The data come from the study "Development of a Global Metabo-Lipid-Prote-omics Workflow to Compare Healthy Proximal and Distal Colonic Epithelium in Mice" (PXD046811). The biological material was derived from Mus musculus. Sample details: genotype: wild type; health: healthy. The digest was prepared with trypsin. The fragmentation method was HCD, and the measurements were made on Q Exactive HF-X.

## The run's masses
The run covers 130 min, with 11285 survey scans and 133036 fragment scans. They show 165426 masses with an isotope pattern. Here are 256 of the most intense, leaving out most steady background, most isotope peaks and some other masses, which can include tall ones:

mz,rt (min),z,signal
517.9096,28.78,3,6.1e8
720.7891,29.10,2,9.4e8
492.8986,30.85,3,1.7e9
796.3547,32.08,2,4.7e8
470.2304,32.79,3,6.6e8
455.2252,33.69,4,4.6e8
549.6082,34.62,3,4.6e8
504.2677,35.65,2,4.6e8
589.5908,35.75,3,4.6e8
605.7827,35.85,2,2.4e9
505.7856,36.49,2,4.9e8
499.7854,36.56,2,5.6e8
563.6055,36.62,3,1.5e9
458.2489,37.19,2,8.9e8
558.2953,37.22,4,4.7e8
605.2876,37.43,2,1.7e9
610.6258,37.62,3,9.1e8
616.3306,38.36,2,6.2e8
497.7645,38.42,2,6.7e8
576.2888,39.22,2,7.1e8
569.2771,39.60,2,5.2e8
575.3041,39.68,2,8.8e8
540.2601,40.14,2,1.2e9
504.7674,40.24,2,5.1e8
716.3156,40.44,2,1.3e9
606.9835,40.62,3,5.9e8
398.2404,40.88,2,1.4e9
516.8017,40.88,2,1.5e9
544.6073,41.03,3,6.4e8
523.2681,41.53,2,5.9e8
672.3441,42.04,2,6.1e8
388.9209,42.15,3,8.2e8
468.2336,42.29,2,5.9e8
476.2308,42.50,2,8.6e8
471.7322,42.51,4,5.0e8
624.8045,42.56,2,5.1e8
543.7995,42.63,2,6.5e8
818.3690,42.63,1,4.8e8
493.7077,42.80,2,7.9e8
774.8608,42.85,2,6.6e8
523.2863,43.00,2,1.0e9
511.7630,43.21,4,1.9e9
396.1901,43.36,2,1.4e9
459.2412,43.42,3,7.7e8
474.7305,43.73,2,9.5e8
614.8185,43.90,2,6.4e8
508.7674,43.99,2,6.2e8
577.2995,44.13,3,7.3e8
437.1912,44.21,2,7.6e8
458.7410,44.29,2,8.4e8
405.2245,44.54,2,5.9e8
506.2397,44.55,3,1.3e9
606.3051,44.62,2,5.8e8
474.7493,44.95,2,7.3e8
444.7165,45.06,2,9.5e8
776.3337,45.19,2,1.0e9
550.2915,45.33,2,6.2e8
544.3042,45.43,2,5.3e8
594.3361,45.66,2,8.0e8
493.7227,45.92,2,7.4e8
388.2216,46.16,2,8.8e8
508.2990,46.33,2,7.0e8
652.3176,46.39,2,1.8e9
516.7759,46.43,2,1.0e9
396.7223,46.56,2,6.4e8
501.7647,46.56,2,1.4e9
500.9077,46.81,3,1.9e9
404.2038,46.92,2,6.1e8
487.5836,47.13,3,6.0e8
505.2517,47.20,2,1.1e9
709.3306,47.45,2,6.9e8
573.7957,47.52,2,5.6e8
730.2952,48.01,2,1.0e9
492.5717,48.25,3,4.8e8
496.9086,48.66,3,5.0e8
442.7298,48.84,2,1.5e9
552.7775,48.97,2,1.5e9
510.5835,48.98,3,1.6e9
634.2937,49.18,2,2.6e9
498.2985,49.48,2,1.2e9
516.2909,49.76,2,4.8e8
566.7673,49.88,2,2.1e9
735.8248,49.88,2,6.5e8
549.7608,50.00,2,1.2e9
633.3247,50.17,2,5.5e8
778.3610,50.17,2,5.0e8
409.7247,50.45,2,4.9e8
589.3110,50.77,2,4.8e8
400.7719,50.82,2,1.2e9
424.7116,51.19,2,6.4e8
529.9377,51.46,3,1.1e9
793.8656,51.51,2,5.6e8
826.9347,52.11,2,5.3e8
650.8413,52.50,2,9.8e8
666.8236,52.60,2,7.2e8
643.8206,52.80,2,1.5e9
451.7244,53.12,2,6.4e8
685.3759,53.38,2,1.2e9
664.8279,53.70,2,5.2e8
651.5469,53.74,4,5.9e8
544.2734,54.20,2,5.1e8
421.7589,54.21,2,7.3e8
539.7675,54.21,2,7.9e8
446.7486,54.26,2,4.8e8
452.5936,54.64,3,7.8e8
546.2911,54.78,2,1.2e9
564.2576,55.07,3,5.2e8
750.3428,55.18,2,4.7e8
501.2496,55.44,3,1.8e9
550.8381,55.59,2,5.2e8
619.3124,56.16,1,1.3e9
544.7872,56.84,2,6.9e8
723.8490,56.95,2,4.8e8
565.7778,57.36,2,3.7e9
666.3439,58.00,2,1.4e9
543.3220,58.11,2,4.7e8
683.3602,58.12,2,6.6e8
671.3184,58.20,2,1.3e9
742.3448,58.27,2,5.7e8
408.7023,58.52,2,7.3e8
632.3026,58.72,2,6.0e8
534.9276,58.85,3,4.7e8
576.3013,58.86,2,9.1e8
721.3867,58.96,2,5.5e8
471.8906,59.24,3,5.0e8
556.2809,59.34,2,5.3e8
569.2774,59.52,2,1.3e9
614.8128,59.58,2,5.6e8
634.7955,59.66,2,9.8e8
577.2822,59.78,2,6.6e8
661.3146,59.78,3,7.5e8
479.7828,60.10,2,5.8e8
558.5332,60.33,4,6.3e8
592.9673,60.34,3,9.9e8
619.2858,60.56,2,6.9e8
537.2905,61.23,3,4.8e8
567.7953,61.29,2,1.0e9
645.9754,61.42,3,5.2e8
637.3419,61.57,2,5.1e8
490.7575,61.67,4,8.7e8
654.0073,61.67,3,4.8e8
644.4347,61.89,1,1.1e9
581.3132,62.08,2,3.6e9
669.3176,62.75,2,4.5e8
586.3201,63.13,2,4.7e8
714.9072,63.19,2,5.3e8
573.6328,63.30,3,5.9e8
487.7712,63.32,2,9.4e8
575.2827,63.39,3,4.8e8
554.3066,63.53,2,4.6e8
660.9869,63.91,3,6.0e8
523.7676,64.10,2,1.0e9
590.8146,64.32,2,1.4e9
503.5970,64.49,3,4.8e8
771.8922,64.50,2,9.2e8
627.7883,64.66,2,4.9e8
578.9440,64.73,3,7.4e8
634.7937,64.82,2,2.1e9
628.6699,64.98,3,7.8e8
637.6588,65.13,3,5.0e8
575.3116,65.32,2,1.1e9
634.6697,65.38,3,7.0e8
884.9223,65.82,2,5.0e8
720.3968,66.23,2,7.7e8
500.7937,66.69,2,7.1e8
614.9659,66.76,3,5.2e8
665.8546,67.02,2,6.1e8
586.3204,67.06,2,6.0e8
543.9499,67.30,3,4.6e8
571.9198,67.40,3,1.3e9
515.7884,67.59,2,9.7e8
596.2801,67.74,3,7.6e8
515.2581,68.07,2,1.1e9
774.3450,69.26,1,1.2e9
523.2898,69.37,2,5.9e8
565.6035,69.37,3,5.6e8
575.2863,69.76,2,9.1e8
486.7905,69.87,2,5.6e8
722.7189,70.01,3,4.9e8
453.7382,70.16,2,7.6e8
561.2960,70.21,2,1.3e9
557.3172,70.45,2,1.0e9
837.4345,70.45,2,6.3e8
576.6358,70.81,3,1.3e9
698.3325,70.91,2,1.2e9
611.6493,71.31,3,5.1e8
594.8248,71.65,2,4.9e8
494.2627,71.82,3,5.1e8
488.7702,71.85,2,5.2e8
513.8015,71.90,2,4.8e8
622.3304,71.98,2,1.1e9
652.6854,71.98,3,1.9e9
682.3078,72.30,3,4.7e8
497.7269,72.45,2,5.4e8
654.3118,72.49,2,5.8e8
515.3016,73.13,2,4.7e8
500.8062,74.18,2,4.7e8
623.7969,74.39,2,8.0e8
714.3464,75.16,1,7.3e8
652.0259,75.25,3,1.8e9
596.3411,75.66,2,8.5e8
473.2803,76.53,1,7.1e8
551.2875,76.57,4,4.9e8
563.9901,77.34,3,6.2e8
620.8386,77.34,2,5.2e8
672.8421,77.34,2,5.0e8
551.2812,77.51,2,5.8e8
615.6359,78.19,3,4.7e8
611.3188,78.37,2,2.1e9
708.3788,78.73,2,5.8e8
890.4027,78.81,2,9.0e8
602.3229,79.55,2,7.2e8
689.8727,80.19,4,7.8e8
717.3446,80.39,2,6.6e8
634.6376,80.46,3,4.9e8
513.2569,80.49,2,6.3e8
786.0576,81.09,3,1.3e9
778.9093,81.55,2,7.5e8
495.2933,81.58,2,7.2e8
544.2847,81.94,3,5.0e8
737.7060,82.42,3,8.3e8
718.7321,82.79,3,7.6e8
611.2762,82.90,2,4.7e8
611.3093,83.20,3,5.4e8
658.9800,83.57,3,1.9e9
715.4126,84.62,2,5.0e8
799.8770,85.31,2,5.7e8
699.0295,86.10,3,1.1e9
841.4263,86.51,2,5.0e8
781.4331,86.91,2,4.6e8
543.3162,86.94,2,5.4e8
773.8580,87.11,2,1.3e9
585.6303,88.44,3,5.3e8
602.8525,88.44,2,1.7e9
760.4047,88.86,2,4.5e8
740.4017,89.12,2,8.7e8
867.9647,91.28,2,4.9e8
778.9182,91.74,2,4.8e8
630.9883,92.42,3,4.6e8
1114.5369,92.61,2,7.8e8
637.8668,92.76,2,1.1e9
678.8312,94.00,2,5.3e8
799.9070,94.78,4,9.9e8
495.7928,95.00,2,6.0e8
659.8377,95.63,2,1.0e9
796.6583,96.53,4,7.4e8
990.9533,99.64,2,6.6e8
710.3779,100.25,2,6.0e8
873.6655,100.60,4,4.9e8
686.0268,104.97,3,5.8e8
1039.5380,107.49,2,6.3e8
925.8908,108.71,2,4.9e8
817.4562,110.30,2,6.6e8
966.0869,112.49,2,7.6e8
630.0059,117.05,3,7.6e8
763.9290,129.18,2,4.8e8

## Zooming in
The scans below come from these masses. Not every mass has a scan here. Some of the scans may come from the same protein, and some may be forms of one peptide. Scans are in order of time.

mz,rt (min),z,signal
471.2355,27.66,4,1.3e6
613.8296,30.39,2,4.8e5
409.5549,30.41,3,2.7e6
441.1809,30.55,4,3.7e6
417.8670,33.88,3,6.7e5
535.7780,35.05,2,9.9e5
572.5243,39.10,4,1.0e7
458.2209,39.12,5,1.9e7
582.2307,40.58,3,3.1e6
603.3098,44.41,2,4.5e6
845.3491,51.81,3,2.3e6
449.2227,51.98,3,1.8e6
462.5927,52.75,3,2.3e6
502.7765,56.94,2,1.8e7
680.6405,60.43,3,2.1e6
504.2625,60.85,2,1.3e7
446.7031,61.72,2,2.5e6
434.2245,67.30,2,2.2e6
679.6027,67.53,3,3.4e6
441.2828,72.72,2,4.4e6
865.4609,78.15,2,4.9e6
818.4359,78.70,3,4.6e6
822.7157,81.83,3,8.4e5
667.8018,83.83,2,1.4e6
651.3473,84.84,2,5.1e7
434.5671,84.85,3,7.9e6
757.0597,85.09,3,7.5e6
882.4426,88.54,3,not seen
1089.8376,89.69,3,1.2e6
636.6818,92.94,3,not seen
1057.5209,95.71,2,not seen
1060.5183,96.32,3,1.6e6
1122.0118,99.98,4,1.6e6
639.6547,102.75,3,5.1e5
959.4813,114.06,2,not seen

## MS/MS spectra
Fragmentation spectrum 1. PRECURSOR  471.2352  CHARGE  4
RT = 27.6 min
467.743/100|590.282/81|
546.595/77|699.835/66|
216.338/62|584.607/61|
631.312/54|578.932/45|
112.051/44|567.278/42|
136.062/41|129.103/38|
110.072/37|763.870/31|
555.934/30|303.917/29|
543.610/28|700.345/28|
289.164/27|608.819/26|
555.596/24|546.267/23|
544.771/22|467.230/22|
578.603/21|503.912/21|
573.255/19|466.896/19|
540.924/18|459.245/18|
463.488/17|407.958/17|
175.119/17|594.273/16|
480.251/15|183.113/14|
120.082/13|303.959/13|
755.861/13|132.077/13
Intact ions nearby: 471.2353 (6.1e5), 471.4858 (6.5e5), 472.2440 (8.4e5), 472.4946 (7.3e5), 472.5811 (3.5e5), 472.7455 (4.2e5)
Peak identities: 175.119 = y1 | 289.164 = y2 | 459.245 = y7^2+ | 567.278 = y9^2+ | 631.312 = y10^2+ | 699.835 = y11^2+ | 466.896 = y11^3+ | 763.870 = y12^2+ | 590.282 = y14^3+ | 467.230 = b4-NH3 | 110.072 = immonium H
Possible peptides:
#1 LNQQHQTDRTELENR - 99%
Source protein: Microtubule-associated tumor suppressor 1 homolog (Mtus1, Q5HZI1)

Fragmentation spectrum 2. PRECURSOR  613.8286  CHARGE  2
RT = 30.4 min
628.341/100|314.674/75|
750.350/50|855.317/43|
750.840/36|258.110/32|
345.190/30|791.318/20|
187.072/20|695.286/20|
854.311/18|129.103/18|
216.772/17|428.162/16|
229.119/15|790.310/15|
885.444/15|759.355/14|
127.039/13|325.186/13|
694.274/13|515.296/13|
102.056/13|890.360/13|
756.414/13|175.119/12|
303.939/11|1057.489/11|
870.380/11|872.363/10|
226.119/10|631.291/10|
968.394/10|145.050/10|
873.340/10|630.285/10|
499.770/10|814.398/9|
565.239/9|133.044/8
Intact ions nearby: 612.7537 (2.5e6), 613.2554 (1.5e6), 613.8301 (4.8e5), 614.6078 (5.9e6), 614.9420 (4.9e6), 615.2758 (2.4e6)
Peak identities: 175.119 = y1 | 756.414 = y8 | 885.444 = y9 | 499.770 = y10^2+ | 229.119 = b2 | 102.056 = immonium E
Possible peptides:
#1 VELEGGQGPGKR - 90%
Source protein: Integrin alpha-7 (Itga7, Q61738)

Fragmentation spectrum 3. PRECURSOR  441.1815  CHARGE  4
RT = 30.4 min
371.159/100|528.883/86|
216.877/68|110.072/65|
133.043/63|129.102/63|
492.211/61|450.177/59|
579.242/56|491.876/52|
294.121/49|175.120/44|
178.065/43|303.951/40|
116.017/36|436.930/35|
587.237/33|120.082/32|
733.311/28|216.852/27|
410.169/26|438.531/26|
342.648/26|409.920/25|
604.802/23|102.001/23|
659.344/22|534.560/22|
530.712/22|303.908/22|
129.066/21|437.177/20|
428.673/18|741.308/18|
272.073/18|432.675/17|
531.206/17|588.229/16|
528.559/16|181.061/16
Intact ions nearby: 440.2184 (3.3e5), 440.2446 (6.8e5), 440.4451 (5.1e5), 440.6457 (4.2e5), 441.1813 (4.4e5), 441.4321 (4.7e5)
Peak identities: 175.120 = y1 | 450.177 = y3 | 587.237 = y4 | 294.121 = y4^2+ | 342.648 = y5^2+ | 741.308 = y6 | 371.159 = y6^2+ | 428.673 = y7^2+ | 530.712 = y9^2+ | 579.242 = y10^2+ | 438.531 = y11^3+ | 491.876 = y12^3+ | 534.560 = y13^3+ | 272.073 = b2-NH3 | 531.206 = b9-NH3^2+ | 133.043 = a1 | 436.930 = parent-NH3^4+ | 110.072 = immonium H | 120.082 = immonium F | 437.177 = parent-NH3^4+ isotope | 492.211 = y12^3+ isotope
Possible peptides:
#1 C(+57.02)QC(+57.02)RPGFDGPHC(+57.02)DR - 99%
Source protein: Laminin subunit alpha-5 (Lama5, Q61001)

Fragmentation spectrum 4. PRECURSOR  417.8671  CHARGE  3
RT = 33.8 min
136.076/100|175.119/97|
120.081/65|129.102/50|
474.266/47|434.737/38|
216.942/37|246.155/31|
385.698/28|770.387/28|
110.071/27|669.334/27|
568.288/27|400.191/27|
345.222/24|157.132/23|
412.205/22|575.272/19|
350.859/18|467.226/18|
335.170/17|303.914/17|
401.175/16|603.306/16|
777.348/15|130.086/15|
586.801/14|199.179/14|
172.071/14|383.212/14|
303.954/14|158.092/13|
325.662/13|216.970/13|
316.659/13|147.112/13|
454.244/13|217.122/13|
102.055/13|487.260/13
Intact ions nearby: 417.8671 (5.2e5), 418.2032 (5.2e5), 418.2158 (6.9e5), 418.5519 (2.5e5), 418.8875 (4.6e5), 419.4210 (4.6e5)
Peak identities: 175.119 = y1 | 246.155 = y2 | 383.212 = y3 | 454.244 = y4 | 568.288 = y5 | 669.334 = y6 | 335.170 = y6^2+ | 770.387 = y7 | 385.698 = y7^2+ | 467.226 = y8^2+ | 172.071 = b2 | 158.092 = y1-NH3 | 110.071 = immonium H | 120.081 = immonium F | 136.076 = immonium Y
Possible peptides:
#1 NGFYTTNAHAR - 99%
Source protein: N-acetylgalactosamine-6-sulfatase (Galns, Q571E4)

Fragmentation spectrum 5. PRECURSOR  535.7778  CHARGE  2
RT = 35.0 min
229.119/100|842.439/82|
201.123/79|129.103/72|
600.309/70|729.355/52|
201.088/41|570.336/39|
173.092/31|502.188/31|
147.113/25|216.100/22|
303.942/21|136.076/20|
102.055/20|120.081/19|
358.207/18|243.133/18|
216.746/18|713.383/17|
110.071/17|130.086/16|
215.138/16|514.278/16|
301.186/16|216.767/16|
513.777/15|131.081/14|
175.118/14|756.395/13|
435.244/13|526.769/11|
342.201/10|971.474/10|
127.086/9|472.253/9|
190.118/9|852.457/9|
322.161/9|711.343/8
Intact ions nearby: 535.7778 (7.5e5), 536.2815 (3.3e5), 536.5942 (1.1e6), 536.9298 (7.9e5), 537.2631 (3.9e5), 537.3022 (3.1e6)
Against scan 2, this peptide measures about 156.10 Da lighter. Recurring here: that scan's b2. Shifted by that mass: that scan's y8 to 600.309 (y7 here), y9 to 729.355 (y8 here).
Peak identities: 147.113 = y1 | 301.186 = y3 | 358.207 = y4 | 600.309 = y7 | 729.355 = y8 | 842.439 = y9 | 971.474 = y10 | 229.119 = b2 | 342.201 = b3 | 129.103 = y1-H2O | 130.086 = y1-NH3 | 711.343 = y8-H2O | 201.123 = a2 | 526.769 = parent-H2O^2+ | 215.138 = internal EL-CO | 243.133 = internal EL | 102.055 = immonium E
Possible peptides:
#1 VELEGGQGPGK - 99%
Source protein: Integrin alpha-7 (Itga7, Q61738)

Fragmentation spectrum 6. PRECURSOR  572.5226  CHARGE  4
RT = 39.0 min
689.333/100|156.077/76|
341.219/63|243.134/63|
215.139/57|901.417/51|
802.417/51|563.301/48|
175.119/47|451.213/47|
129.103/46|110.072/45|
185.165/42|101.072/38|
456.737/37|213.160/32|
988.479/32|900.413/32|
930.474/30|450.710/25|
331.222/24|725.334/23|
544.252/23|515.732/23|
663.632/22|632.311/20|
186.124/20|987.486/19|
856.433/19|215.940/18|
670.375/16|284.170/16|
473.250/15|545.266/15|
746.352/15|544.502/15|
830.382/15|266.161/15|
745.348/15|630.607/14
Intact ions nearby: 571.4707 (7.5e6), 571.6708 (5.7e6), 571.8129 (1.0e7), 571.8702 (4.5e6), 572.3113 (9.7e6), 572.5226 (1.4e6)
Peak identities: 175.119 = y1 | 630.607 = y15^3+ | 663.632 = y16^3+ | 725.334 = y18^3+ | 544.252 = y18^4+ | 101.072 = immonium Q | 110.072 = immonium H | 544.502 = y18^4+ isotope
Possible peptides:
#1 IGKVDC(+57.02)TQHYAVC(+57.02)SEHQVR - 60%
Source protein: Thioredoxin domain-containing protein 5 (Txndc5, Q91W90), if the peptide is right
Probably mixed in: IVQIGGSNAQR (2+, m/z 571.82): 213.160 = b2 | 341.219 = b3 | 632.311 = y6 | 689.333 = y7 | 802.417 = y8 | 930.474 = y9

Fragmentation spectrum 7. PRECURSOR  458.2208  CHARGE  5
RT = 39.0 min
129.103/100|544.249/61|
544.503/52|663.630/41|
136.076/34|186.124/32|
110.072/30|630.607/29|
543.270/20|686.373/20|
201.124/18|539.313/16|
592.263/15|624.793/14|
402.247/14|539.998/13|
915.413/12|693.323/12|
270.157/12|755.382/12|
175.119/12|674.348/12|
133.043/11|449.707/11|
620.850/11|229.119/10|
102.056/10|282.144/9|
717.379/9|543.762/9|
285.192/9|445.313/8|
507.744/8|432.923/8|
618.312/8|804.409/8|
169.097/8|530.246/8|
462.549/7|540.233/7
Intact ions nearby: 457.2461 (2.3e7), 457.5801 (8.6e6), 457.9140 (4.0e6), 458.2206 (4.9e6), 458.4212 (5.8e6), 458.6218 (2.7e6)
Peak identities: 175.119 = y1 | 402.247 = y3 | 270.157 = y4^2+ | 755.382 = y6 | 915.413 = y7 | 507.744 = y8^2+ | 624.793 = y10^2+ | 693.323 = y11^2+ | 462.549 = y11^3+ | 592.263 = y14^3+ | 630.607 = y15^3+ | 663.630 = y16^3+ | 285.192 = internal GKV | 102.056 = immonium E | 110.072 = immonium H | 133.043 = immonium C(cam) | 136.076 = immonium Y
Possible peptides:
#1 IGKVDC(+57.02)TQHYAVC(+57.02)SEHQVR - 99%
Source protein: Thioredoxin domain-containing protein 5 (Txndc5, Q91W90)

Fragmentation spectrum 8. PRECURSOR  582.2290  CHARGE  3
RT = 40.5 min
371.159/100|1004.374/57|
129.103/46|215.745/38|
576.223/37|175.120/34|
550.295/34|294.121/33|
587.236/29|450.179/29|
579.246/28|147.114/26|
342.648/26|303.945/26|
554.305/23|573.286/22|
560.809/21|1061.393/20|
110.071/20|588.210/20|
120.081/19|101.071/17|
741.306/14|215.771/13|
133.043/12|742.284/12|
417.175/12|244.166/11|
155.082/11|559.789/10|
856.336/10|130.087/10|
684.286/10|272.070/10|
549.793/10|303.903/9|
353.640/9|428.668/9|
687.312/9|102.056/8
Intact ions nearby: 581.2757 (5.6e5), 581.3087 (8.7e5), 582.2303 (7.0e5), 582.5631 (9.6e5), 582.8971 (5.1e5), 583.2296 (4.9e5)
Compared with scan 3, the neutral mass is about 17.03 Da lighter. Shared peaks include scan 3's y3, y4, y4^2+, y5^2+, y6, y6^2+, y7^2+ and y10^2+.
Peak identities: 175.120 = y1 | 450.179 = y3 | 587.236 = y4 | 294.121 = y4^2+ | 684.286 = y5 | 342.648 = y5^2+ | 741.306 = y6 | 371.159 = y6^2+ | 856.336 = y7 | 428.668 = y7^2+ | 579.246 = y10^2+ | 272.070 = b2 | 588.210 = b4 | 742.284 = b6 | 1004.374 = b8 | 1061.393 = b9 | 133.043 = a1 | 576.223 = parent-H2O^3+ | 155.082 = internal PG | 417.175 = internal PGFD | 110.071 = immonium H | 120.081 = immonium F
Possible peptides:
#1 C(+57.02)Q(-17.03)C(+57.02)RPGFDGPHC(+57.02)DR - 75%
Source protein: Laminin subunit alpha-5 (Lama5, Q61001), if the peptide is right

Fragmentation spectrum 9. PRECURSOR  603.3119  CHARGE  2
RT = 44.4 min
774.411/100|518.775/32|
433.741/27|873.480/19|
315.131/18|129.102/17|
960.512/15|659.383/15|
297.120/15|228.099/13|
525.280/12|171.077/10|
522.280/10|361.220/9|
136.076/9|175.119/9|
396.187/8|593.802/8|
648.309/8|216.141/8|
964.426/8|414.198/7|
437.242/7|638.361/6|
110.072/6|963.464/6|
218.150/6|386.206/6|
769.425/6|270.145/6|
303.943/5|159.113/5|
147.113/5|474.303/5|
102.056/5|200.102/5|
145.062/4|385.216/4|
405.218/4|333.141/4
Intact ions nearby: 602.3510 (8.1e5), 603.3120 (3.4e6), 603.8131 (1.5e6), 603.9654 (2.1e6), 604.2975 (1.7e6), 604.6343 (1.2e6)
Peak identities: 175.119 = y1 | 361.220 = y3 | 474.303 = y4 | 659.383 = y6 | 774.411 = y7 | 873.480 = y8 | 437.242 = y8^2+ | 960.512 = y9 | 145.062 = b2 | 333.141 = b4 | 522.280 = y10-H2O^2+ | 228.099 = b3-H2O | 315.131 = b4-H2O | 414.198 = b5-H2O | 386.206 = internal GQIS
Possible peptides:
#1 GSTSVN(+0.98)GQISVR - 99%
Source protein: Laminin subunit alpha-5 (Lama5, Q61001)

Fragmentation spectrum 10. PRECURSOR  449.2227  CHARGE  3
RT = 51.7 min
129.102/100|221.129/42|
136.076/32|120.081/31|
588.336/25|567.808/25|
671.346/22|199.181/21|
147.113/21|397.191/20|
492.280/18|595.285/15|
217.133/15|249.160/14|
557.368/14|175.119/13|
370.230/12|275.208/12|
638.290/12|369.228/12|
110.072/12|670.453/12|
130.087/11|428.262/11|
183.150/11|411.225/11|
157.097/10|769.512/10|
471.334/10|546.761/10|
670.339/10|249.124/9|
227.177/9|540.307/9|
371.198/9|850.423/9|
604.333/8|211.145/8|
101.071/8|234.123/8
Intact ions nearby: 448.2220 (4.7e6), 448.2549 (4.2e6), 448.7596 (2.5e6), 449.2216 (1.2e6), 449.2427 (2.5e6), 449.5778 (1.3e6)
Peak identities: 147.113 = y1 | 546.761 = y8^2+ | 595.285 = y9^2+ | 397.191 = y9^3+ | 157.097 = b2 | 130.087 = y1-NH3 | 129.102 = a2 | 101.071 = immonium Q | 110.072 = immonium H | 120.081 = immonium F
Possible peptides:
#1 GVPFQQHEFEK - 90%
Source protein: Alpha-N-acetylglucosaminidase (Naglu, O88325)

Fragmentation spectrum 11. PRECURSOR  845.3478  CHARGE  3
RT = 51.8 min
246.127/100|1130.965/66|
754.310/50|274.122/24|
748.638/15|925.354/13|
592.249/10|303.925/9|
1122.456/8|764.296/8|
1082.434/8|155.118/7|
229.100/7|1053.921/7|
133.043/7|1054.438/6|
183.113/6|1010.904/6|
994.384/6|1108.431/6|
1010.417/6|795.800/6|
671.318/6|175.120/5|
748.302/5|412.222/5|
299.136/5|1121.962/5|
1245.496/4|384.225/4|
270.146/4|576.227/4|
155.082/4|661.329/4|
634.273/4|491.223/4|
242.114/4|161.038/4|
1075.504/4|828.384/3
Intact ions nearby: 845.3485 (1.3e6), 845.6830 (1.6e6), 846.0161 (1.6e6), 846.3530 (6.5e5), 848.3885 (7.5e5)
Peak identities: 175.120 = y1 | 592.249 = y4 | 764.296 = y6 | 994.384 = y8 | 1108.431 = y9 | 1245.496 = y10 | 795.800 = y13^2+ | 925.354 = y15^2+ | 1010.417 = y17^2+ | 1053.921 = y18^2+ | 1082.434 = y19^2+ | 1130.965 = y20^2+ | 754.310 = y20^3+ | 274.122 = b2 | 1121.962 = y20-H2O^2+ | 1122.456 = y20-NH3^2+ | 133.043 = a1 | 246.127 = a2 | 155.082 = internal PG | 242.114 = internal PGS | 299.136 = internal PGSG | 412.222 = internal PGSGI
Possible peptides:
#1 C(+57.02)LPGSGIC(+57.02)VGC(+57.02)QHNTEGDQC(+57.02)ER - 99%
Source protein: Laminin subunit alpha-5 (Lama5, Q61001)

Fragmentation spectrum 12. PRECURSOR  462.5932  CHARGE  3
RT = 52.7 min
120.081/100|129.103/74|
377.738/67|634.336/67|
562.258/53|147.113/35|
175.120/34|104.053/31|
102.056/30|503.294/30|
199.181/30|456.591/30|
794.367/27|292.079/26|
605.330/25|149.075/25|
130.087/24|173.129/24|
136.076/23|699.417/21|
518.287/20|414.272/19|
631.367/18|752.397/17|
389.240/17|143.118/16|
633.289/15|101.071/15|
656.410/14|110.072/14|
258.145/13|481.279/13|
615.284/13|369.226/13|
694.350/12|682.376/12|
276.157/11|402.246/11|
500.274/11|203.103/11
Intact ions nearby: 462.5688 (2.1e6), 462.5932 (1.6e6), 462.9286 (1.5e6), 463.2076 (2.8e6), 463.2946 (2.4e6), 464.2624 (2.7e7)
Peak identities: 147.113 = y1 | 276.157 = y2 | 389.240 = y3 | 518.287 = y4 | 631.367 = y5 | 129.103 = y1-H2O | 130.087 = y1-NH3 | 258.145 = y2-H2O | 500.274 = y4-H2O | 481.279 = b4-NH3 | 101.071 = a1 | 456.591 = parent-H2O^3+ | 102.056 = immonium E
Possible peptides:
#1 QQKLEQLELEK - 99%
Source protein: Protein FAM107B (Fam107b, Q3TGF2)
Probably mixed in: MC(+57.02)MTLGGR (2+, m/z 463.21): 175.120 = y1 | 292.079 = b2 | 402.246 = y4 | 503.294 = y5 | 634.336 = y6 | 794.367 = y7

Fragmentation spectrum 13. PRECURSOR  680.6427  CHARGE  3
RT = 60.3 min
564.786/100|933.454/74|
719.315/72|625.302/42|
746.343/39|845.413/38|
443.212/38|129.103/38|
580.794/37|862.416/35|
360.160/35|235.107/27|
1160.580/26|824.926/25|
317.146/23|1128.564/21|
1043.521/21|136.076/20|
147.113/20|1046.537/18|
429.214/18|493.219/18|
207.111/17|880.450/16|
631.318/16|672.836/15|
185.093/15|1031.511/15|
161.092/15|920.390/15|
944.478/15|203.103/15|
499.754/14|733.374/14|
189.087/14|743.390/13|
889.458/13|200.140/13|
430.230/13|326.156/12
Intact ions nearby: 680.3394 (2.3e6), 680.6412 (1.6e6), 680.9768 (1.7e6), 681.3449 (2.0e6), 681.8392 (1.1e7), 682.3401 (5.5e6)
Peak identities: 493.219 = y4 | 719.315 = y6 | 360.160 = y6^2+ | 920.390 = y8 | 443.212 = b4 | 136.076 = immonium Y
Possible peptides:
#1 C(+57.02)KPGYWGLSASNPEGC(+57.02)TR - 60%
Source protein: Laminin subunit alpha-5 (Lama5, Q61001), if the peptide is right

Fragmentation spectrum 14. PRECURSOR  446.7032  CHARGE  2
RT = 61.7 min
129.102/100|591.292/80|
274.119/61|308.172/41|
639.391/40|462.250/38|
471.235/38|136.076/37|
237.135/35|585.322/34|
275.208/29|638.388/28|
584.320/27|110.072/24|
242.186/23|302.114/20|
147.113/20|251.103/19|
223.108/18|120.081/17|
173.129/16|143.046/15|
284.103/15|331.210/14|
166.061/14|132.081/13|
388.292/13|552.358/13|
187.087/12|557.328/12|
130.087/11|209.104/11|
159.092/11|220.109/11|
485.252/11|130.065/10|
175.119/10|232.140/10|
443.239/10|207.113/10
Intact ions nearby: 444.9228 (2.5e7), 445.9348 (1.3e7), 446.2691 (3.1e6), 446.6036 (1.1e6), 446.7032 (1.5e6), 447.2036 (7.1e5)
Peak identities: 175.119 = y1 | 232.140 = y2 | 331.210 = y3 | 462.250 = y4 | 591.292 = y5 | 302.114 = b2 | 284.103 = b2-H2O | 274.119 = a2 | 159.092 = immonium W
Possible peptides:
#1 DWEMVGR - 99%
Source protein: N-acetylgalactosamine-6-sulfatase (Galns, Q571E4)

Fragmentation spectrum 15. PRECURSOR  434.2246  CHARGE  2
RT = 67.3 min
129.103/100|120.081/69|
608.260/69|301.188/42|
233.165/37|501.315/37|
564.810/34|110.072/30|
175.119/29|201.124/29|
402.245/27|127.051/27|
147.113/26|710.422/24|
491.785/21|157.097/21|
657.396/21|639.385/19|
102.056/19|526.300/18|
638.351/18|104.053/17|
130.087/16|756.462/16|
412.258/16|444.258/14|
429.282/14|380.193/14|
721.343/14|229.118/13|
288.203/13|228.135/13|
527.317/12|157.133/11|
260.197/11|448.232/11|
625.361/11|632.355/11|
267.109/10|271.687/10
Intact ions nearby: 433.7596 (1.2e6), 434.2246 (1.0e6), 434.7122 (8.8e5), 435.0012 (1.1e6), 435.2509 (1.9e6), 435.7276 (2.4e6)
Peak identities: 147.113 = y1 | 260.197 = y2 | 526.300 = y4 | 625.361 = y5 | 608.260 = b5 | 721.343 = b6 | 129.103 = y1-H2O | 130.087 = y1-NH3 | 380.193 = internal HEI | 102.056 = immonium E | 104.053 = immonium M | 110.072 = immonium H
Possible peptides:
#1 (-17.03)-QMVHEIK - 95%
Source protein: Laminin subunit alpha-5 (Lama5, Q61001)
Probably mixed in: VEGEIKVPEVDIKGPK (4+, m/z 435.00): 229.118 = b2 | 301.188 = y3 | 429.282 = y4 | 657.396 = y6 | 756.462 = y7

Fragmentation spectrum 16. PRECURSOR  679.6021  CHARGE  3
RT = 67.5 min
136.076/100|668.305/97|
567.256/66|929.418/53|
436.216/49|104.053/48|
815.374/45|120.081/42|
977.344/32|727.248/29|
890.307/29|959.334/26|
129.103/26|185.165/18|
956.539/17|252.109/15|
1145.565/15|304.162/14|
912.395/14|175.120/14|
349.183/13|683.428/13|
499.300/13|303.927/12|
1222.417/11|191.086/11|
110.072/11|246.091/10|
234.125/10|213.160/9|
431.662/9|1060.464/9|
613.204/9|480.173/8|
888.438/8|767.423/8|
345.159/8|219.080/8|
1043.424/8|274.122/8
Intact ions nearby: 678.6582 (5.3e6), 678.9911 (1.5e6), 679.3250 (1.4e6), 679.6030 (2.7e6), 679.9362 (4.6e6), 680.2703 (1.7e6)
Peak identities: 175.120 = y1 | 349.183 = y3 | 436.216 = y4 | 567.256 = y5 | 668.305 = y6 | 815.374 = y7 | 929.418 = y8 | 1060.464 = y9 | 252.109 = b3 | 613.204 = b6 | 727.248 = b8 | 890.307 = b9 | 977.344 = b10 | 1222.417 = b12 | 912.395 = y8-NH3 | 1043.424 = y9-NH3 | 959.334 = b10-H2O | 191.086 = internal SM-CO | 219.080 = internal SM | 246.091 = internal MN | 104.053 = immonium M | 110.072 = immonium H | 120.081 = immonium F | 136.076 = immonium Y
Possible peptides:
#1 GGHMDDGGYSMNFTMSSSR - 99%
Source protein: RNA-binding motif protein, X chromosome (Rbmx, Q9WV02)

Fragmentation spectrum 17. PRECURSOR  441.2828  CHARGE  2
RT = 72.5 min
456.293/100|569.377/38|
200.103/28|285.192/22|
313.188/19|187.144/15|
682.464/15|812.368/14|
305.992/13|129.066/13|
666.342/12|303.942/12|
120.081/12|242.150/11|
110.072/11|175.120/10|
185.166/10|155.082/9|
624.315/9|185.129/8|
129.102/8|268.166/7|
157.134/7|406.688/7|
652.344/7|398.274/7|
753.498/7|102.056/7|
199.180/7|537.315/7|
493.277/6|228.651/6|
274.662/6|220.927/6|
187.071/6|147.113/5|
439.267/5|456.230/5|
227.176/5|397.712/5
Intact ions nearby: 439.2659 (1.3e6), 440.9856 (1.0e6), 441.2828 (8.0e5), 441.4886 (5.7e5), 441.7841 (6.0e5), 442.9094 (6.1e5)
Peak identities: 175.120 = y1 | 456.293 = y4 | 228.651 = y4^2+ | 569.377 = y5 | 285.192 = y5^2+ | 682.464 = y6 | 753.498 = y7 | 129.066 = b2 | 200.103 = b3 | 313.188 = b4 | 439.267 = y4-NH3 | 157.134 = internal AL-CO | 185.129 = internal AL | 199.180 = internal LL-CO | 227.176 = internal LL | 242.150 = internal GAL
Possible peptides:
#1 AGALLPAIR - 99%
Source protein: Laminin subunit alpha-5 (Lama5, Q61001)

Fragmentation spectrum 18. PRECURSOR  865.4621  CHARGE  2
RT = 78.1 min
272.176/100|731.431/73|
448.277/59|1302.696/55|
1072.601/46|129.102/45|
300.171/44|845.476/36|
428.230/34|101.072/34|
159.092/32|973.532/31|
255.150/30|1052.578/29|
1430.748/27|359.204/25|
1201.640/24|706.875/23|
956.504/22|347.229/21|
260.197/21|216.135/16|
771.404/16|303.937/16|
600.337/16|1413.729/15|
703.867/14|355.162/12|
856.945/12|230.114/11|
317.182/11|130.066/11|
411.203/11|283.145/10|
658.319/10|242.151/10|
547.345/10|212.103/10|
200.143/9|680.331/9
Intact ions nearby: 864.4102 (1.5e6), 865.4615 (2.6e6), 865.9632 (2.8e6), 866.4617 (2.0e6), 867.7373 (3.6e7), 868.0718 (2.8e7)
Peak identities: 260.197 = y2 | 347.229 = y3 | 448.277 = y4 | 547.345 = y5 | 731.431 = y7 | 845.476 = y8 | 973.532 = y9 | 1072.601 = y10 | 1201.640 = y11 | 1302.696 = y12 | 1430.748 = y13 | 300.171 = b2 | 428.230 = b3 | 658.319 = b5 | 956.504 = y9-NH3 | 1413.729 = y13-NH3 | 706.875 = y13-H2O^2+ | 411.203 = b3-NH3 | 272.176 = a2 | 856.945 = parent-NH3^2+ | 212.103 = internal NP | 216.135 = internal SK | 230.114 = internal QT | 242.151 = internal LQ | 317.182 = internal TSK | 600.337 = internal PSVTSK | 101.072 = immonium Q | 159.092 = immonium W
Possible peptides:
#1 WLQTEVQNPSVTSKI - 99%
Source protein: Bifunctional epoxide hydrolase 2 (Ephx2, P34914)

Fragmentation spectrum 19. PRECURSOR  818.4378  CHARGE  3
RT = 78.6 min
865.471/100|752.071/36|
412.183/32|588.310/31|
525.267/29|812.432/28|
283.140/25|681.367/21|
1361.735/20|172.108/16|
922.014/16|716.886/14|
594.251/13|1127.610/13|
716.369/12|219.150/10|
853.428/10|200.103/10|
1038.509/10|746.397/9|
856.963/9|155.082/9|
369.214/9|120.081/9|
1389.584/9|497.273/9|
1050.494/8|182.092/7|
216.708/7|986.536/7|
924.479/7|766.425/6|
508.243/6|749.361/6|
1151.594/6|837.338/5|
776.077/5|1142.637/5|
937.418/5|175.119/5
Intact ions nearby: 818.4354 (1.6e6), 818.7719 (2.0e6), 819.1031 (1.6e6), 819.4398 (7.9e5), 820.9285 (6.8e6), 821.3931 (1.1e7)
Peak identities: 175.119 = y1 | 588.310 = y5 | 716.369 = y6 | 853.428 = y7 | 1038.509 = y9 | 1151.594 = y10 | 1361.735 = y12 | 681.367 = y12^2+ | 716.886 = y13^2+ | 766.425 = y14^2+ | 865.471 = y16^2+ | 922.014 = y17^2+ | 986.536 = y18^2+ | 1127.610 = y21^2+ | 752.071 = y21^3+ | 200.103 = b2 | 856.963 = y16-NH3^2+ | 182.092 = b2-H2O | 594.251 = b6-NH3 | 172.108 = a2 | 812.432 = parent-H2O^3+ | 155.082 = internal PG | 283.140 = internal PGQ | 369.214 = internal PTVA | 412.183 = internal PGQE | 525.267 = internal PGQEL
Possible peptides:
#1 QAPGQELPTVAPILNAHQPSTQR - 99%
Source protein: Integrin alpha-7 (Itga7, Q61738)

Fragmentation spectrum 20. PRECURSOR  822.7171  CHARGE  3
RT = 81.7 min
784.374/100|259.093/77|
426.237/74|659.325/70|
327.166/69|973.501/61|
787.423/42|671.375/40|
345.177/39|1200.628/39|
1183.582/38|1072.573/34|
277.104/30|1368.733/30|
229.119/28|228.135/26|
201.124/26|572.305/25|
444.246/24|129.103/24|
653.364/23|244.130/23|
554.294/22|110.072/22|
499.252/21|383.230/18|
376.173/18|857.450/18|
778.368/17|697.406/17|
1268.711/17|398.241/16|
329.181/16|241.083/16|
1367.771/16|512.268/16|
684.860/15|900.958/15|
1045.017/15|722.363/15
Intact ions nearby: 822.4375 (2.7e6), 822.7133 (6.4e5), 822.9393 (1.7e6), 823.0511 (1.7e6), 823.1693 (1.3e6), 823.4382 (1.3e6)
Peak identities: 345.177 = y6^2+ | 784.374 = y20^3+ | 110.072 = immonium H
Possible peptides:
#1 DPGERFPLSFHSDEYQDALSR - 60%
#2 GFDWSYEEHGSARSSASPPRSR - 10%
Different peptides fit this precursor.
Source protein: N-acetylgalactosamine-6-sulfatase (Galns, Q571E4), if the peptide is right

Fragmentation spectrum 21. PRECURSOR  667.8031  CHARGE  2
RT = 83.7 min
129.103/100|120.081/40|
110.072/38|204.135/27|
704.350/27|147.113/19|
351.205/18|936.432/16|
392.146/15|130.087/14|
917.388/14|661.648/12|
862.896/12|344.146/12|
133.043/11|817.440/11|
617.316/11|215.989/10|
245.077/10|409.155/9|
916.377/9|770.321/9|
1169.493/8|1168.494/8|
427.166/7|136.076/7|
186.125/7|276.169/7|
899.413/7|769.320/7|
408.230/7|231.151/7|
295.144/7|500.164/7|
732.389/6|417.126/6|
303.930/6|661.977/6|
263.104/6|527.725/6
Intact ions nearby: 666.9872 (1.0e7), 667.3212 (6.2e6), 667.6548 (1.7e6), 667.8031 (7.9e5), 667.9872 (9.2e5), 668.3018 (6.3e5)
Peak identities: 276.169 = y2 | 617.316 = y5 | 704.350 = y6 | 817.440 = y7 | 417.126 = b3 | 500.164 = b4-H2O | 110.072 = immonium H | 120.081 = immonium F | 133.043 = immonium C(cam)
Possible peptides:
#1 C(+39.99)IC(+57.02)TLSGFHTR - 75%
Source protein: Probable cytosolic iron-sulfur protein assembly protein CIAO1 (Ciao1, Q99KN2), if the peptide is right

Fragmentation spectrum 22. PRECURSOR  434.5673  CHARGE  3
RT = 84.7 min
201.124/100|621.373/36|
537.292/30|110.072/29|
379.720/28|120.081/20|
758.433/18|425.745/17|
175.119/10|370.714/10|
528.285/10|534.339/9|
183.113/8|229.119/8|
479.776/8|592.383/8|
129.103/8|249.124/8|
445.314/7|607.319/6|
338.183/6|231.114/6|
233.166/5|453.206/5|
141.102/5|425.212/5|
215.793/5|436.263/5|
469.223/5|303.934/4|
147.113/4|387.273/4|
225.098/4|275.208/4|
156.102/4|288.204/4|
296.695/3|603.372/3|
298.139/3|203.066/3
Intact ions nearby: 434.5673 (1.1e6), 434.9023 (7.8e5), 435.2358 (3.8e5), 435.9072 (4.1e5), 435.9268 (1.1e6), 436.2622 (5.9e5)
Peak identities: 175.119 = y1 | 288.204 = y2 | 387.273 = y3 | 534.339 = y4 | 621.373 = y5 | 758.433 = y6 | 379.720 = y6^2+ | 436.263 = y7^2+ | 479.776 = y8^2+ | 537.292 = y9^2+ | 229.119 = b2 | 370.714 = y6-H2O^2+ | 528.285 = y9-H2O^2+ | 201.124 = a2 | 203.066 = internal DS | 225.098 = internal HS | 338.183 = internal SLH | 425.212 = internal SLHS | 110.072 = immonium H | 120.081 = immonium F
Possible peptides:
#1 DLDSLHSFVLR - 99%
Source protein: Thioredoxin domain-containing protein 5 (Txndc5, Q91W90)

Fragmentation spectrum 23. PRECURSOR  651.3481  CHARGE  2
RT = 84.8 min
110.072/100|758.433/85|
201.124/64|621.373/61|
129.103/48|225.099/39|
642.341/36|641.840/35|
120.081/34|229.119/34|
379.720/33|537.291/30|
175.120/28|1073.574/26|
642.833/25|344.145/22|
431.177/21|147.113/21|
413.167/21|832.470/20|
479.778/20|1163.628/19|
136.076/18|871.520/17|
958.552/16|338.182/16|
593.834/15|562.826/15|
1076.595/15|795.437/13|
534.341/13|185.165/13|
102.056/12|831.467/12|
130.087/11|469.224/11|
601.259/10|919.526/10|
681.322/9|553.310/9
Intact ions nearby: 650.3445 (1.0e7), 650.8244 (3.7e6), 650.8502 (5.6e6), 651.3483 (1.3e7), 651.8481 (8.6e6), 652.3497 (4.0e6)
Same neutral mass as scan 22, in a different charge state and at about the same time. The peaks in common include that scan's b2, y1, y4, y5, y6, y6^2+, y8^2+ and y9^2+.
Peak identities: 175.120 = y1 | 534.341 = y4 | 621.373 = y5 | 758.433 = y6 | 379.720 = y6^2+ | 871.520 = y7 | 958.552 = y8 | 479.778 = y8^2+ | 1073.574 = y9 | 537.291 = y9^2+ | 593.834 = y10^2+ | 229.119 = b2 | 344.145 = b3 | 431.177 = b4 | 681.322 = b6 | 413.167 = b4-H2O | 201.124 = a2 | 642.341 = parent-H2O^2+ | 642.833 = parent-NH3^2+ | 225.099 = internal HS | 338.182 = internal SLH | 110.072 = immonium H | 120.081 = immonium F
Possible peptides:
#1 DLDSLHSFVLR - 99%
Source protein: Thioredoxin domain-containing protein 5 (Txndc5, Q91W90)

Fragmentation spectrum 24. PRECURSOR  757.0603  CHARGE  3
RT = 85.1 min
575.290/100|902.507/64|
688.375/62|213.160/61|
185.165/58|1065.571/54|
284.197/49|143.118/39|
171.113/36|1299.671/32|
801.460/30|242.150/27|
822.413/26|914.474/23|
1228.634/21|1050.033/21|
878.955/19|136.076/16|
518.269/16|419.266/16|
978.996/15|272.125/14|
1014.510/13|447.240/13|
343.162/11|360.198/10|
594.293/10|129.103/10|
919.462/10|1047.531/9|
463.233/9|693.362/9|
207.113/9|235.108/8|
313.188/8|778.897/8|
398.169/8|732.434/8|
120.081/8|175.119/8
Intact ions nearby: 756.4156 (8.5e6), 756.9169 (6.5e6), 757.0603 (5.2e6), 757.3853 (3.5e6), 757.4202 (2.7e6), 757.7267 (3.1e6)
Peak identities: 463.233 = y4 | 919.462 = y8 | 1047.531 = y9 | 778.897 = y14^2+ | 822.413 = y15^2+ | 878.955 = y16^2+ | 914.474 = y17^2+ | 978.996 = y18^2+ | 1014.510 = y19^2+ | 1050.033 = y20^2+ | 171.113 = b2 | 242.150 = b3 | 313.188 = b4 | 129.103 = y1-H2O | 143.118 = a2 | 272.125 = internal AAE | 343.162 = internal AAEA
Possible peptides:
#1 AVAAEALSTATHVQSQLQGMQK - 90%
Source protein: Laminin subunit alpha-5 (Lama5, Q61001)
Probably mixed in: LVAYYTLIGASGQR (2+, m/z 756.42): 175.119 = y1 | 213.160 = b2 | 284.197 = b3 | 360.198 = y3 | 518.269 = y5 | 575.290 = y6 | 688.375 = y7 | 801.460 = y8 | 902.507 = y9 | 1065.571 = y10 | 1228.634 = y11 | 1299.671 = y12

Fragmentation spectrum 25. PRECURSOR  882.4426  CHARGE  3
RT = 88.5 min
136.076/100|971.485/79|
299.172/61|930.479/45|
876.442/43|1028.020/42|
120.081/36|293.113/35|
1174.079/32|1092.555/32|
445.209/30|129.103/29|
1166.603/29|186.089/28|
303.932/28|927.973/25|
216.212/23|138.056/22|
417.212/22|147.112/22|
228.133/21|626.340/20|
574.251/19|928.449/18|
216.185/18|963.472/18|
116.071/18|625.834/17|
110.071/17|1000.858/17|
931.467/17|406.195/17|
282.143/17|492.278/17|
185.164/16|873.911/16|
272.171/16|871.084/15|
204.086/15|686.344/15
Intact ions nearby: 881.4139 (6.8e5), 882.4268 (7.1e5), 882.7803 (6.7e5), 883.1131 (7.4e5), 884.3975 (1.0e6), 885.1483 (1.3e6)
Peak identities: 147.112 = y1 | 930.479 = y8 | 1166.603 = y10 | 927.973 = y16^2+ | 971.485 = y17^2+ | 1028.020 = y18^2+ | 1092.555 = y19^2+ | 1174.079 = y20^2+ | 186.089 = b2 | 299.172 = b3 | 129.103 = y1-H2O | 282.143 = b3-NH3 | 445.209 = b4-NH3 | 574.251 = b5-NH3 | 686.344 = b6-H2O | 876.442 = parent-H2O^3+ | 293.113 = internal YE | 406.195 = internal LYE | 110.071 = immonium H | 120.081 = immonium F | 136.076 = immonium Y
Possible peptides:
#1 QGLYELSANNFELHVSQGNHFIK - 90%
Source protein: Thioredoxin domain-containing protein 5 (Txndc5, Q91W90)

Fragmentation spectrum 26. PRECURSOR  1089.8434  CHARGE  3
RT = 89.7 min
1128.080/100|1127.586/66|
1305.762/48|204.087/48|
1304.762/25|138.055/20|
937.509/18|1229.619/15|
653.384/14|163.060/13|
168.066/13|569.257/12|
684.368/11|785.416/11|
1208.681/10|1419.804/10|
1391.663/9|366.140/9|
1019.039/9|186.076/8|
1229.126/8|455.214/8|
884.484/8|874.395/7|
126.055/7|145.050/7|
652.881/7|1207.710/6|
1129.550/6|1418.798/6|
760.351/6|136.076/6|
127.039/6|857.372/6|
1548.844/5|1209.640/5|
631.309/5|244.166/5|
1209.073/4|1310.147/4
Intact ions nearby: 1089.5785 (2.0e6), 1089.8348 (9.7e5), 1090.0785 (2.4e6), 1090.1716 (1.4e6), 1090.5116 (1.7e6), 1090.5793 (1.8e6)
Peak identities: -
Possible peptides: unassigned

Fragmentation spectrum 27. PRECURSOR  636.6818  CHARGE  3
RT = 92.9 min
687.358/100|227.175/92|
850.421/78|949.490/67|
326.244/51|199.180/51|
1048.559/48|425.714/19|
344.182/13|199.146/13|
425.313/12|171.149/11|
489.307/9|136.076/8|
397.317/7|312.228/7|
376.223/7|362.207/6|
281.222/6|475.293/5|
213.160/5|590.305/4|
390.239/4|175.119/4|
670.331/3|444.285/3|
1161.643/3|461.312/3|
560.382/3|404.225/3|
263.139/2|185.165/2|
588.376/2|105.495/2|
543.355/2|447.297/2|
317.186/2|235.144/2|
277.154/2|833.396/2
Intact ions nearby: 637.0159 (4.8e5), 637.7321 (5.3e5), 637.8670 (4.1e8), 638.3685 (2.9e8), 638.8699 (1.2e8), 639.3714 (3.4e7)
Peak identities: 175.119 = y1 | 404.225 = y4 | 1048.559 = y10 | 1161.643 = y11
Possible peptides:
#1 LPSHKPSLTQRTASTAGR - 45%
Source protein: EF-hand calcium binding domain 3 (Efcab3, A0A1D5RLM8), if the peptide is right

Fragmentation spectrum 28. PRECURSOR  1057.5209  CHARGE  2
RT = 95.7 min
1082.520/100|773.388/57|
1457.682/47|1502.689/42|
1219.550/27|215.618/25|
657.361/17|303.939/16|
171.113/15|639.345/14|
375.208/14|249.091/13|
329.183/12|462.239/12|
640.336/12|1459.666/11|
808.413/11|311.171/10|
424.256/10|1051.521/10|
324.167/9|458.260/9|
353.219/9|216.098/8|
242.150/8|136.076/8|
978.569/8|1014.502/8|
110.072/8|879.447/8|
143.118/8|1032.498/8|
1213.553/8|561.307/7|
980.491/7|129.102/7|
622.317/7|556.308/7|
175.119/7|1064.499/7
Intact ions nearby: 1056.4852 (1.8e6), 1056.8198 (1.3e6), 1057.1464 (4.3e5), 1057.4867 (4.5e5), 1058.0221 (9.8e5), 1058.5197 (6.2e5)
Peak identities: 375.208 = y3 | 462.239 = y4 | 561.307 = y5 | 773.388 = y7 | 1082.520 = y10 | 1213.553 = y11 | 1457.682 = y13 | 171.113 = b2 | 242.150 = b3 | 329.183 = b4 | 556.308 = b6 | 657.361 = b7 | 129.102 = y1-H2O | 311.171 = b4-H2O | 424.256 = b5-H2O | 639.345 = b7-H2O | 640.336 = b7-NH3 | 1014.502 = b10-H2O | 143.118 = a2 | 216.098 = internal NT
Possible peptides:
#1 AVASLNTPFMPPDPDVSPMK - 99%
Source protein: Bifunctional epoxide hydrolase 2 (Ephx2, P34914)

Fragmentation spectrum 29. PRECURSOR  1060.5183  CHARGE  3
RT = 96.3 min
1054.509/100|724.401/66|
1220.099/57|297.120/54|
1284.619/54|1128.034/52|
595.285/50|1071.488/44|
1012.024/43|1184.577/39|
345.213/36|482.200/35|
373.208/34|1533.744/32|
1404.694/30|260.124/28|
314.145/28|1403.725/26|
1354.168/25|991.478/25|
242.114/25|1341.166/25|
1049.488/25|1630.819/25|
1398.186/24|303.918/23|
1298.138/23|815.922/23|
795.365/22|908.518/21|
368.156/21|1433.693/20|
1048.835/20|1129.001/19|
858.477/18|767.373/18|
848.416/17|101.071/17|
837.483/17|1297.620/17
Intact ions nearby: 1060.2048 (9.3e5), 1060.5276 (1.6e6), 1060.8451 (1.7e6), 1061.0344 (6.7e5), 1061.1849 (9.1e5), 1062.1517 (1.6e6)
Peak identities: 858.477 = y7 | 991.478 = y18^2+ | 1071.488 = y19^2+ | 1128.034 = y20^2+ | 1184.577 = y21^2+ | 1220.099 = y22^2+ | 1284.619 = y23^2+ | 1341.166 = y24^2+ | 1398.186 = y25^2+ | 1433.693 = y26^2+ | 314.145 = b3 | 297.120 = b3-NH3 | 368.156 = b4-NH3 | 482.200 = b5-NH3 | 595.285 = b6-NH3 | 795.365 = b8-NH3 | 767.373 = b15-NH3^2+ | 101.071 = a1 | 1054.509 = parent-H2O^3+
Possible peptides:
#1 QGQANLEALLC(+57.02)GGTHGPC(+57.02)SQEILAQREEL - 90%
Source protein: Marginal zone B- and B1-cell-specific protein (Mzb1, Q9D8I1)

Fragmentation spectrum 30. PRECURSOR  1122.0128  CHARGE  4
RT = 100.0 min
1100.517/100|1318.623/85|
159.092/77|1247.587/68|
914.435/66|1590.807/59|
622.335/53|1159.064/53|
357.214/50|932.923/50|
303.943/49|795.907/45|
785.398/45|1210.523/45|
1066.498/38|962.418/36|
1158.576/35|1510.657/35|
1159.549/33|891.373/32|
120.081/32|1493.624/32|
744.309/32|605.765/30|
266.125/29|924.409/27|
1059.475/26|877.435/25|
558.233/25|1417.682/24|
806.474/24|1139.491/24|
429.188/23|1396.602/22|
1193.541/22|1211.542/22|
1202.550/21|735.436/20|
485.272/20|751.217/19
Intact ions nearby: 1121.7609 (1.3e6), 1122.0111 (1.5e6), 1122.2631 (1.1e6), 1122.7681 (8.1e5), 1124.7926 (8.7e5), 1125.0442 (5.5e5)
Peak identities: 357.214 = y4 | 485.272 = y5 | 622.335 = y6 | 785.398 = y7 | 914.435 = y8 | 1100.517 = y9 | 1247.587 = y10 | 1318.623 = y11 | 1417.682 = y12 | 1139.491 = b10 | 1210.523 = b11 | 605.765 = b11^2+ | 1396.602 = b12 | 1510.657 = b13 | 932.923 = b16^2+ | 1066.498 = b19^2+ | 1158.576 = b21^2+ | 1493.624 = b13-NH3 | 924.409 = b16-NH3^2+ | 266.125 = internal HQ | 429.188 = internal YHQ | 558.233 = internal EYHQ | 120.081 = immonium F | 159.092 = immonium W
Possible peptides:
#1 QAHSQDVNC(+57.02)VAWNPKEPGLLASC(+57.02)SDDGEVAFWEYHQPAGL via the M+2 peak - 90%
Source protein: Probable cytosolic iron-sulfur protein assembly protein CIAO1 (Ciao1, Q99KN2)

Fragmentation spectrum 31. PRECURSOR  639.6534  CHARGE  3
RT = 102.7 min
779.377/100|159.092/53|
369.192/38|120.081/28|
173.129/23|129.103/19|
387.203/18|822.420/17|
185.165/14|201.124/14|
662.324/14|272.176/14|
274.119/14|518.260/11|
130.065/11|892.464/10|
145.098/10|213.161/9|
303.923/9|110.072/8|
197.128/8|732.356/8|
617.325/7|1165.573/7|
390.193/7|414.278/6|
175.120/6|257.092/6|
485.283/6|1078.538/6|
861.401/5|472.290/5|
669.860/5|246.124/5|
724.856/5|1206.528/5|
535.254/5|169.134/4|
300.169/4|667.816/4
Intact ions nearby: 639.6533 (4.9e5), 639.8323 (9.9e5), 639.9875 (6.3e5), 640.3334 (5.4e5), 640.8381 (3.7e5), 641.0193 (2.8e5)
Peak identities: 175.120 = y1 | 518.260 = y4 | 617.325 = y5 | 732.356 = y6 | 861.401 = y7 | 1206.528 = y10 | 667.816 = y11^2+ | 822.420 = y14^2+ | 274.119 = b2 | 246.124 = a2 | 159.092 = immonium W
Possible peptides:
#1 WSPVIKDVMEDVVEDR - 99%
Source protein: Syntaxin-binding protein 2 (Stxbp2, Q64324)
Probably mixed in: ISWIPFMQEK (2+, m/z 639.83): 201.124 = b2 | 387.203 = b3 | 535.254 = y4 | 779.377 = y6 | 892.464 = y7 | 1078.538 = y8 | 1165.573 = y9

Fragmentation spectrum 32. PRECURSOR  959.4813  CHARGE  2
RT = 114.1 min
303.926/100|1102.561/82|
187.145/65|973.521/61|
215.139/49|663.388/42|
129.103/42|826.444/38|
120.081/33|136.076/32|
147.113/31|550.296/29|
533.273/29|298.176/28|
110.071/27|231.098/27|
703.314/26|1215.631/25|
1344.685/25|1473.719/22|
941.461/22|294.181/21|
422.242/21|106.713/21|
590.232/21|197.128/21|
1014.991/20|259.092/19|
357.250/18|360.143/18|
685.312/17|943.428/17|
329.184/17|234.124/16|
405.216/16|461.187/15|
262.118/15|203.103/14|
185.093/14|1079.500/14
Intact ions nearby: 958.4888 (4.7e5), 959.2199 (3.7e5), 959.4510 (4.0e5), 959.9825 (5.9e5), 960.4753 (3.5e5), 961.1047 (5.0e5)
Peak identities: 147.113 = y1 | 294.181 = y2 | 422.242 = y3 | 550.296 = y4 | 663.388 = y5 | 826.444 = y6 | 973.521 = y7 | 1102.561 = y8 | 1215.631 = y9 | 1344.685 = y10 | 1473.719 = y11 | 215.139 = b2 | 703.314 = b6 | 129.103 = y1-H2O | 405.216 = y3-NH3 | 533.273 = y4-NH3 | 197.128 = b2-H2O | 298.176 = b3-H2O | 685.312 = b6-H2O | 187.145 = a2 | 185.093 = internal TT-H2O | 203.103 = internal TT | 231.098 = internal TE | 259.092 = internal EE | 360.143 = internal TEE | 461.187 = internal TTEE | 120.081 = immonium F | 136.076 = immonium Y
Possible peptides:
#1 ITTEEEIEFYIQQFK - 99%
Source protein: Bifunctional epoxide hydrolase 2 (Ephx2, P34914)

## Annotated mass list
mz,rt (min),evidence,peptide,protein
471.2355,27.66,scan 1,LNQQHQTDRTELENR,Mtus1
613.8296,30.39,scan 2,VELEGGQGPGKR,Itga7
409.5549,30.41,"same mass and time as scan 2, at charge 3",VELEGGQGPGKR,Itga7
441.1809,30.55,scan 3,C(+57.02)QC(+57.02)RPGFDGPHC(+57.02)DR,Lama5
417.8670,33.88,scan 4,NGFYTTNAHAR,Galns
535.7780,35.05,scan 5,VELEGGQGPGK,Itga7
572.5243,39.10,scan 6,IGKVDC(+57.02)TQHYAVC(+57.02)SEHQVR (uncertain),"Txndc5, if the peptide is right"
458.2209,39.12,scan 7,IGKVDC(+57.02)TQHYAVC(+57.02)SEHQVR,Txndc5
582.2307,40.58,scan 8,C(+57.02)Q(-17.03)C(+57.02)RPGFDGPHC(+57.02)DR (uncertain),"Lama5, if the peptide is right"
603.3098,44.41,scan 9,GSTSVN(+0.98)GQISVR,Lama5
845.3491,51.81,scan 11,C(+57.02)LPGSGIC(+57.02)VGC(+57.02)QHNTEGDQC(+57.02)ER,Lama5
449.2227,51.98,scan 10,GVPFQQHEFEK,Naglu
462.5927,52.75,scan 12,QQKLEQLELEK,Fam107b
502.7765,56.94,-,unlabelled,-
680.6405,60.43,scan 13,C(+57.02)KPGYWGLSASNPEGC(+57.02)TR (uncertain),"Lama5, if the peptide is right"
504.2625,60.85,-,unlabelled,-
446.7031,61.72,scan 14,DWEMVGR,Galns
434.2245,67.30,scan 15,(-17.03)-QMVHEIK,Lama5
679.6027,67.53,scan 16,GGHMDDGGYSMNFTMSSSR,Rbmx
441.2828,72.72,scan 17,AGALLPAIR,Lama5
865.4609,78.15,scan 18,WLQTEVQNPSVTSKI,Ephx2
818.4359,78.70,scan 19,QAPGQELPTVAPILNAHQPSTQR,Itga7
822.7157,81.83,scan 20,DPGERFPLSFHSDEYQDALSR (uncertain),"Galns, if the peptide is right"
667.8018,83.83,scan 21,C(+39.99)IC(+57.02)TLSGFHTR (uncertain),"Ciao1, if the peptide is right"
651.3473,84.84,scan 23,DLDSLHSFVLR,Txndc5
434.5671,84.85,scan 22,DLDSLHSFVLR,Txndc5
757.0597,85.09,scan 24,AVAAEALSTATHVQSQLQGMQK,Lama5
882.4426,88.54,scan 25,QGLYELSANNFELHVSQGNHFIK,Txndc5
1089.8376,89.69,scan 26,unlabelled,-
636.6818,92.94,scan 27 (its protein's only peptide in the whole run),LPSHKPSLTQRTASTAGR (only a guess),"Efcab3, if the peptide is right (rests on one peptide)"
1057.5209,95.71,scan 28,AVASLNTPFMPPDPDVSPMK,Ephx2
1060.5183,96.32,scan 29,QGQANLEALLC(+57.02)GGTHGPC(+57.02)SQEILAQREEL,Mzb1
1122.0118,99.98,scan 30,QAHSQDVNC(+57.02)VAWNPKEPGLLASC(+57.02)SDDGEVAFWEYHQPAGL via the M+2 peak,Ciao1
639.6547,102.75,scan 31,WSPVIKDVMEDVVEDR,Stxbp2
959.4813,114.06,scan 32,ITTEEEIEFYIQQFK,Ephx2

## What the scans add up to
- Scans 2, 5 and 19: 3 peptides of Integrin alpha-7 (Itga7, Q61738). These scans cover residues 649-671 and 925-936 of its 1179 residues.
- Scans 3, 9, 11, 15, 17 and 24: 6 peptides of Laminin subunit alpha-5 (Lama5, Q61001). These scans cover residues 611-624, 943-954, 1874-1895, 2183-2191, 2636-2657 and 2853-2859 of its 3718 residues. Scans 8 and 13 may belong here too.
- Scans 4 and 14: 2 peptides of N-acetylgalactosamine-6-sulfatase (Galns, Q571E4). These scans cover residues 92-102 and 180-186 of its 520 residues. Scan 20 may belong here too.
- Scans 7, 22, 23 and 25: 3 peptides of Thioredoxin domain-containing protein 5 (Txndc5, Q91W90). These scans cover residues 175-197, 228-246 and 401-411 of its 417 residues. Scan 6 may belong here too.
- Scans 18, 28 and 32: 3 peptides of Bifunctional epoxide hydrolase 2 (Ephx2, P34914). These scans cover residues 352-371, 440-454 and 540-554 of its 554 residues.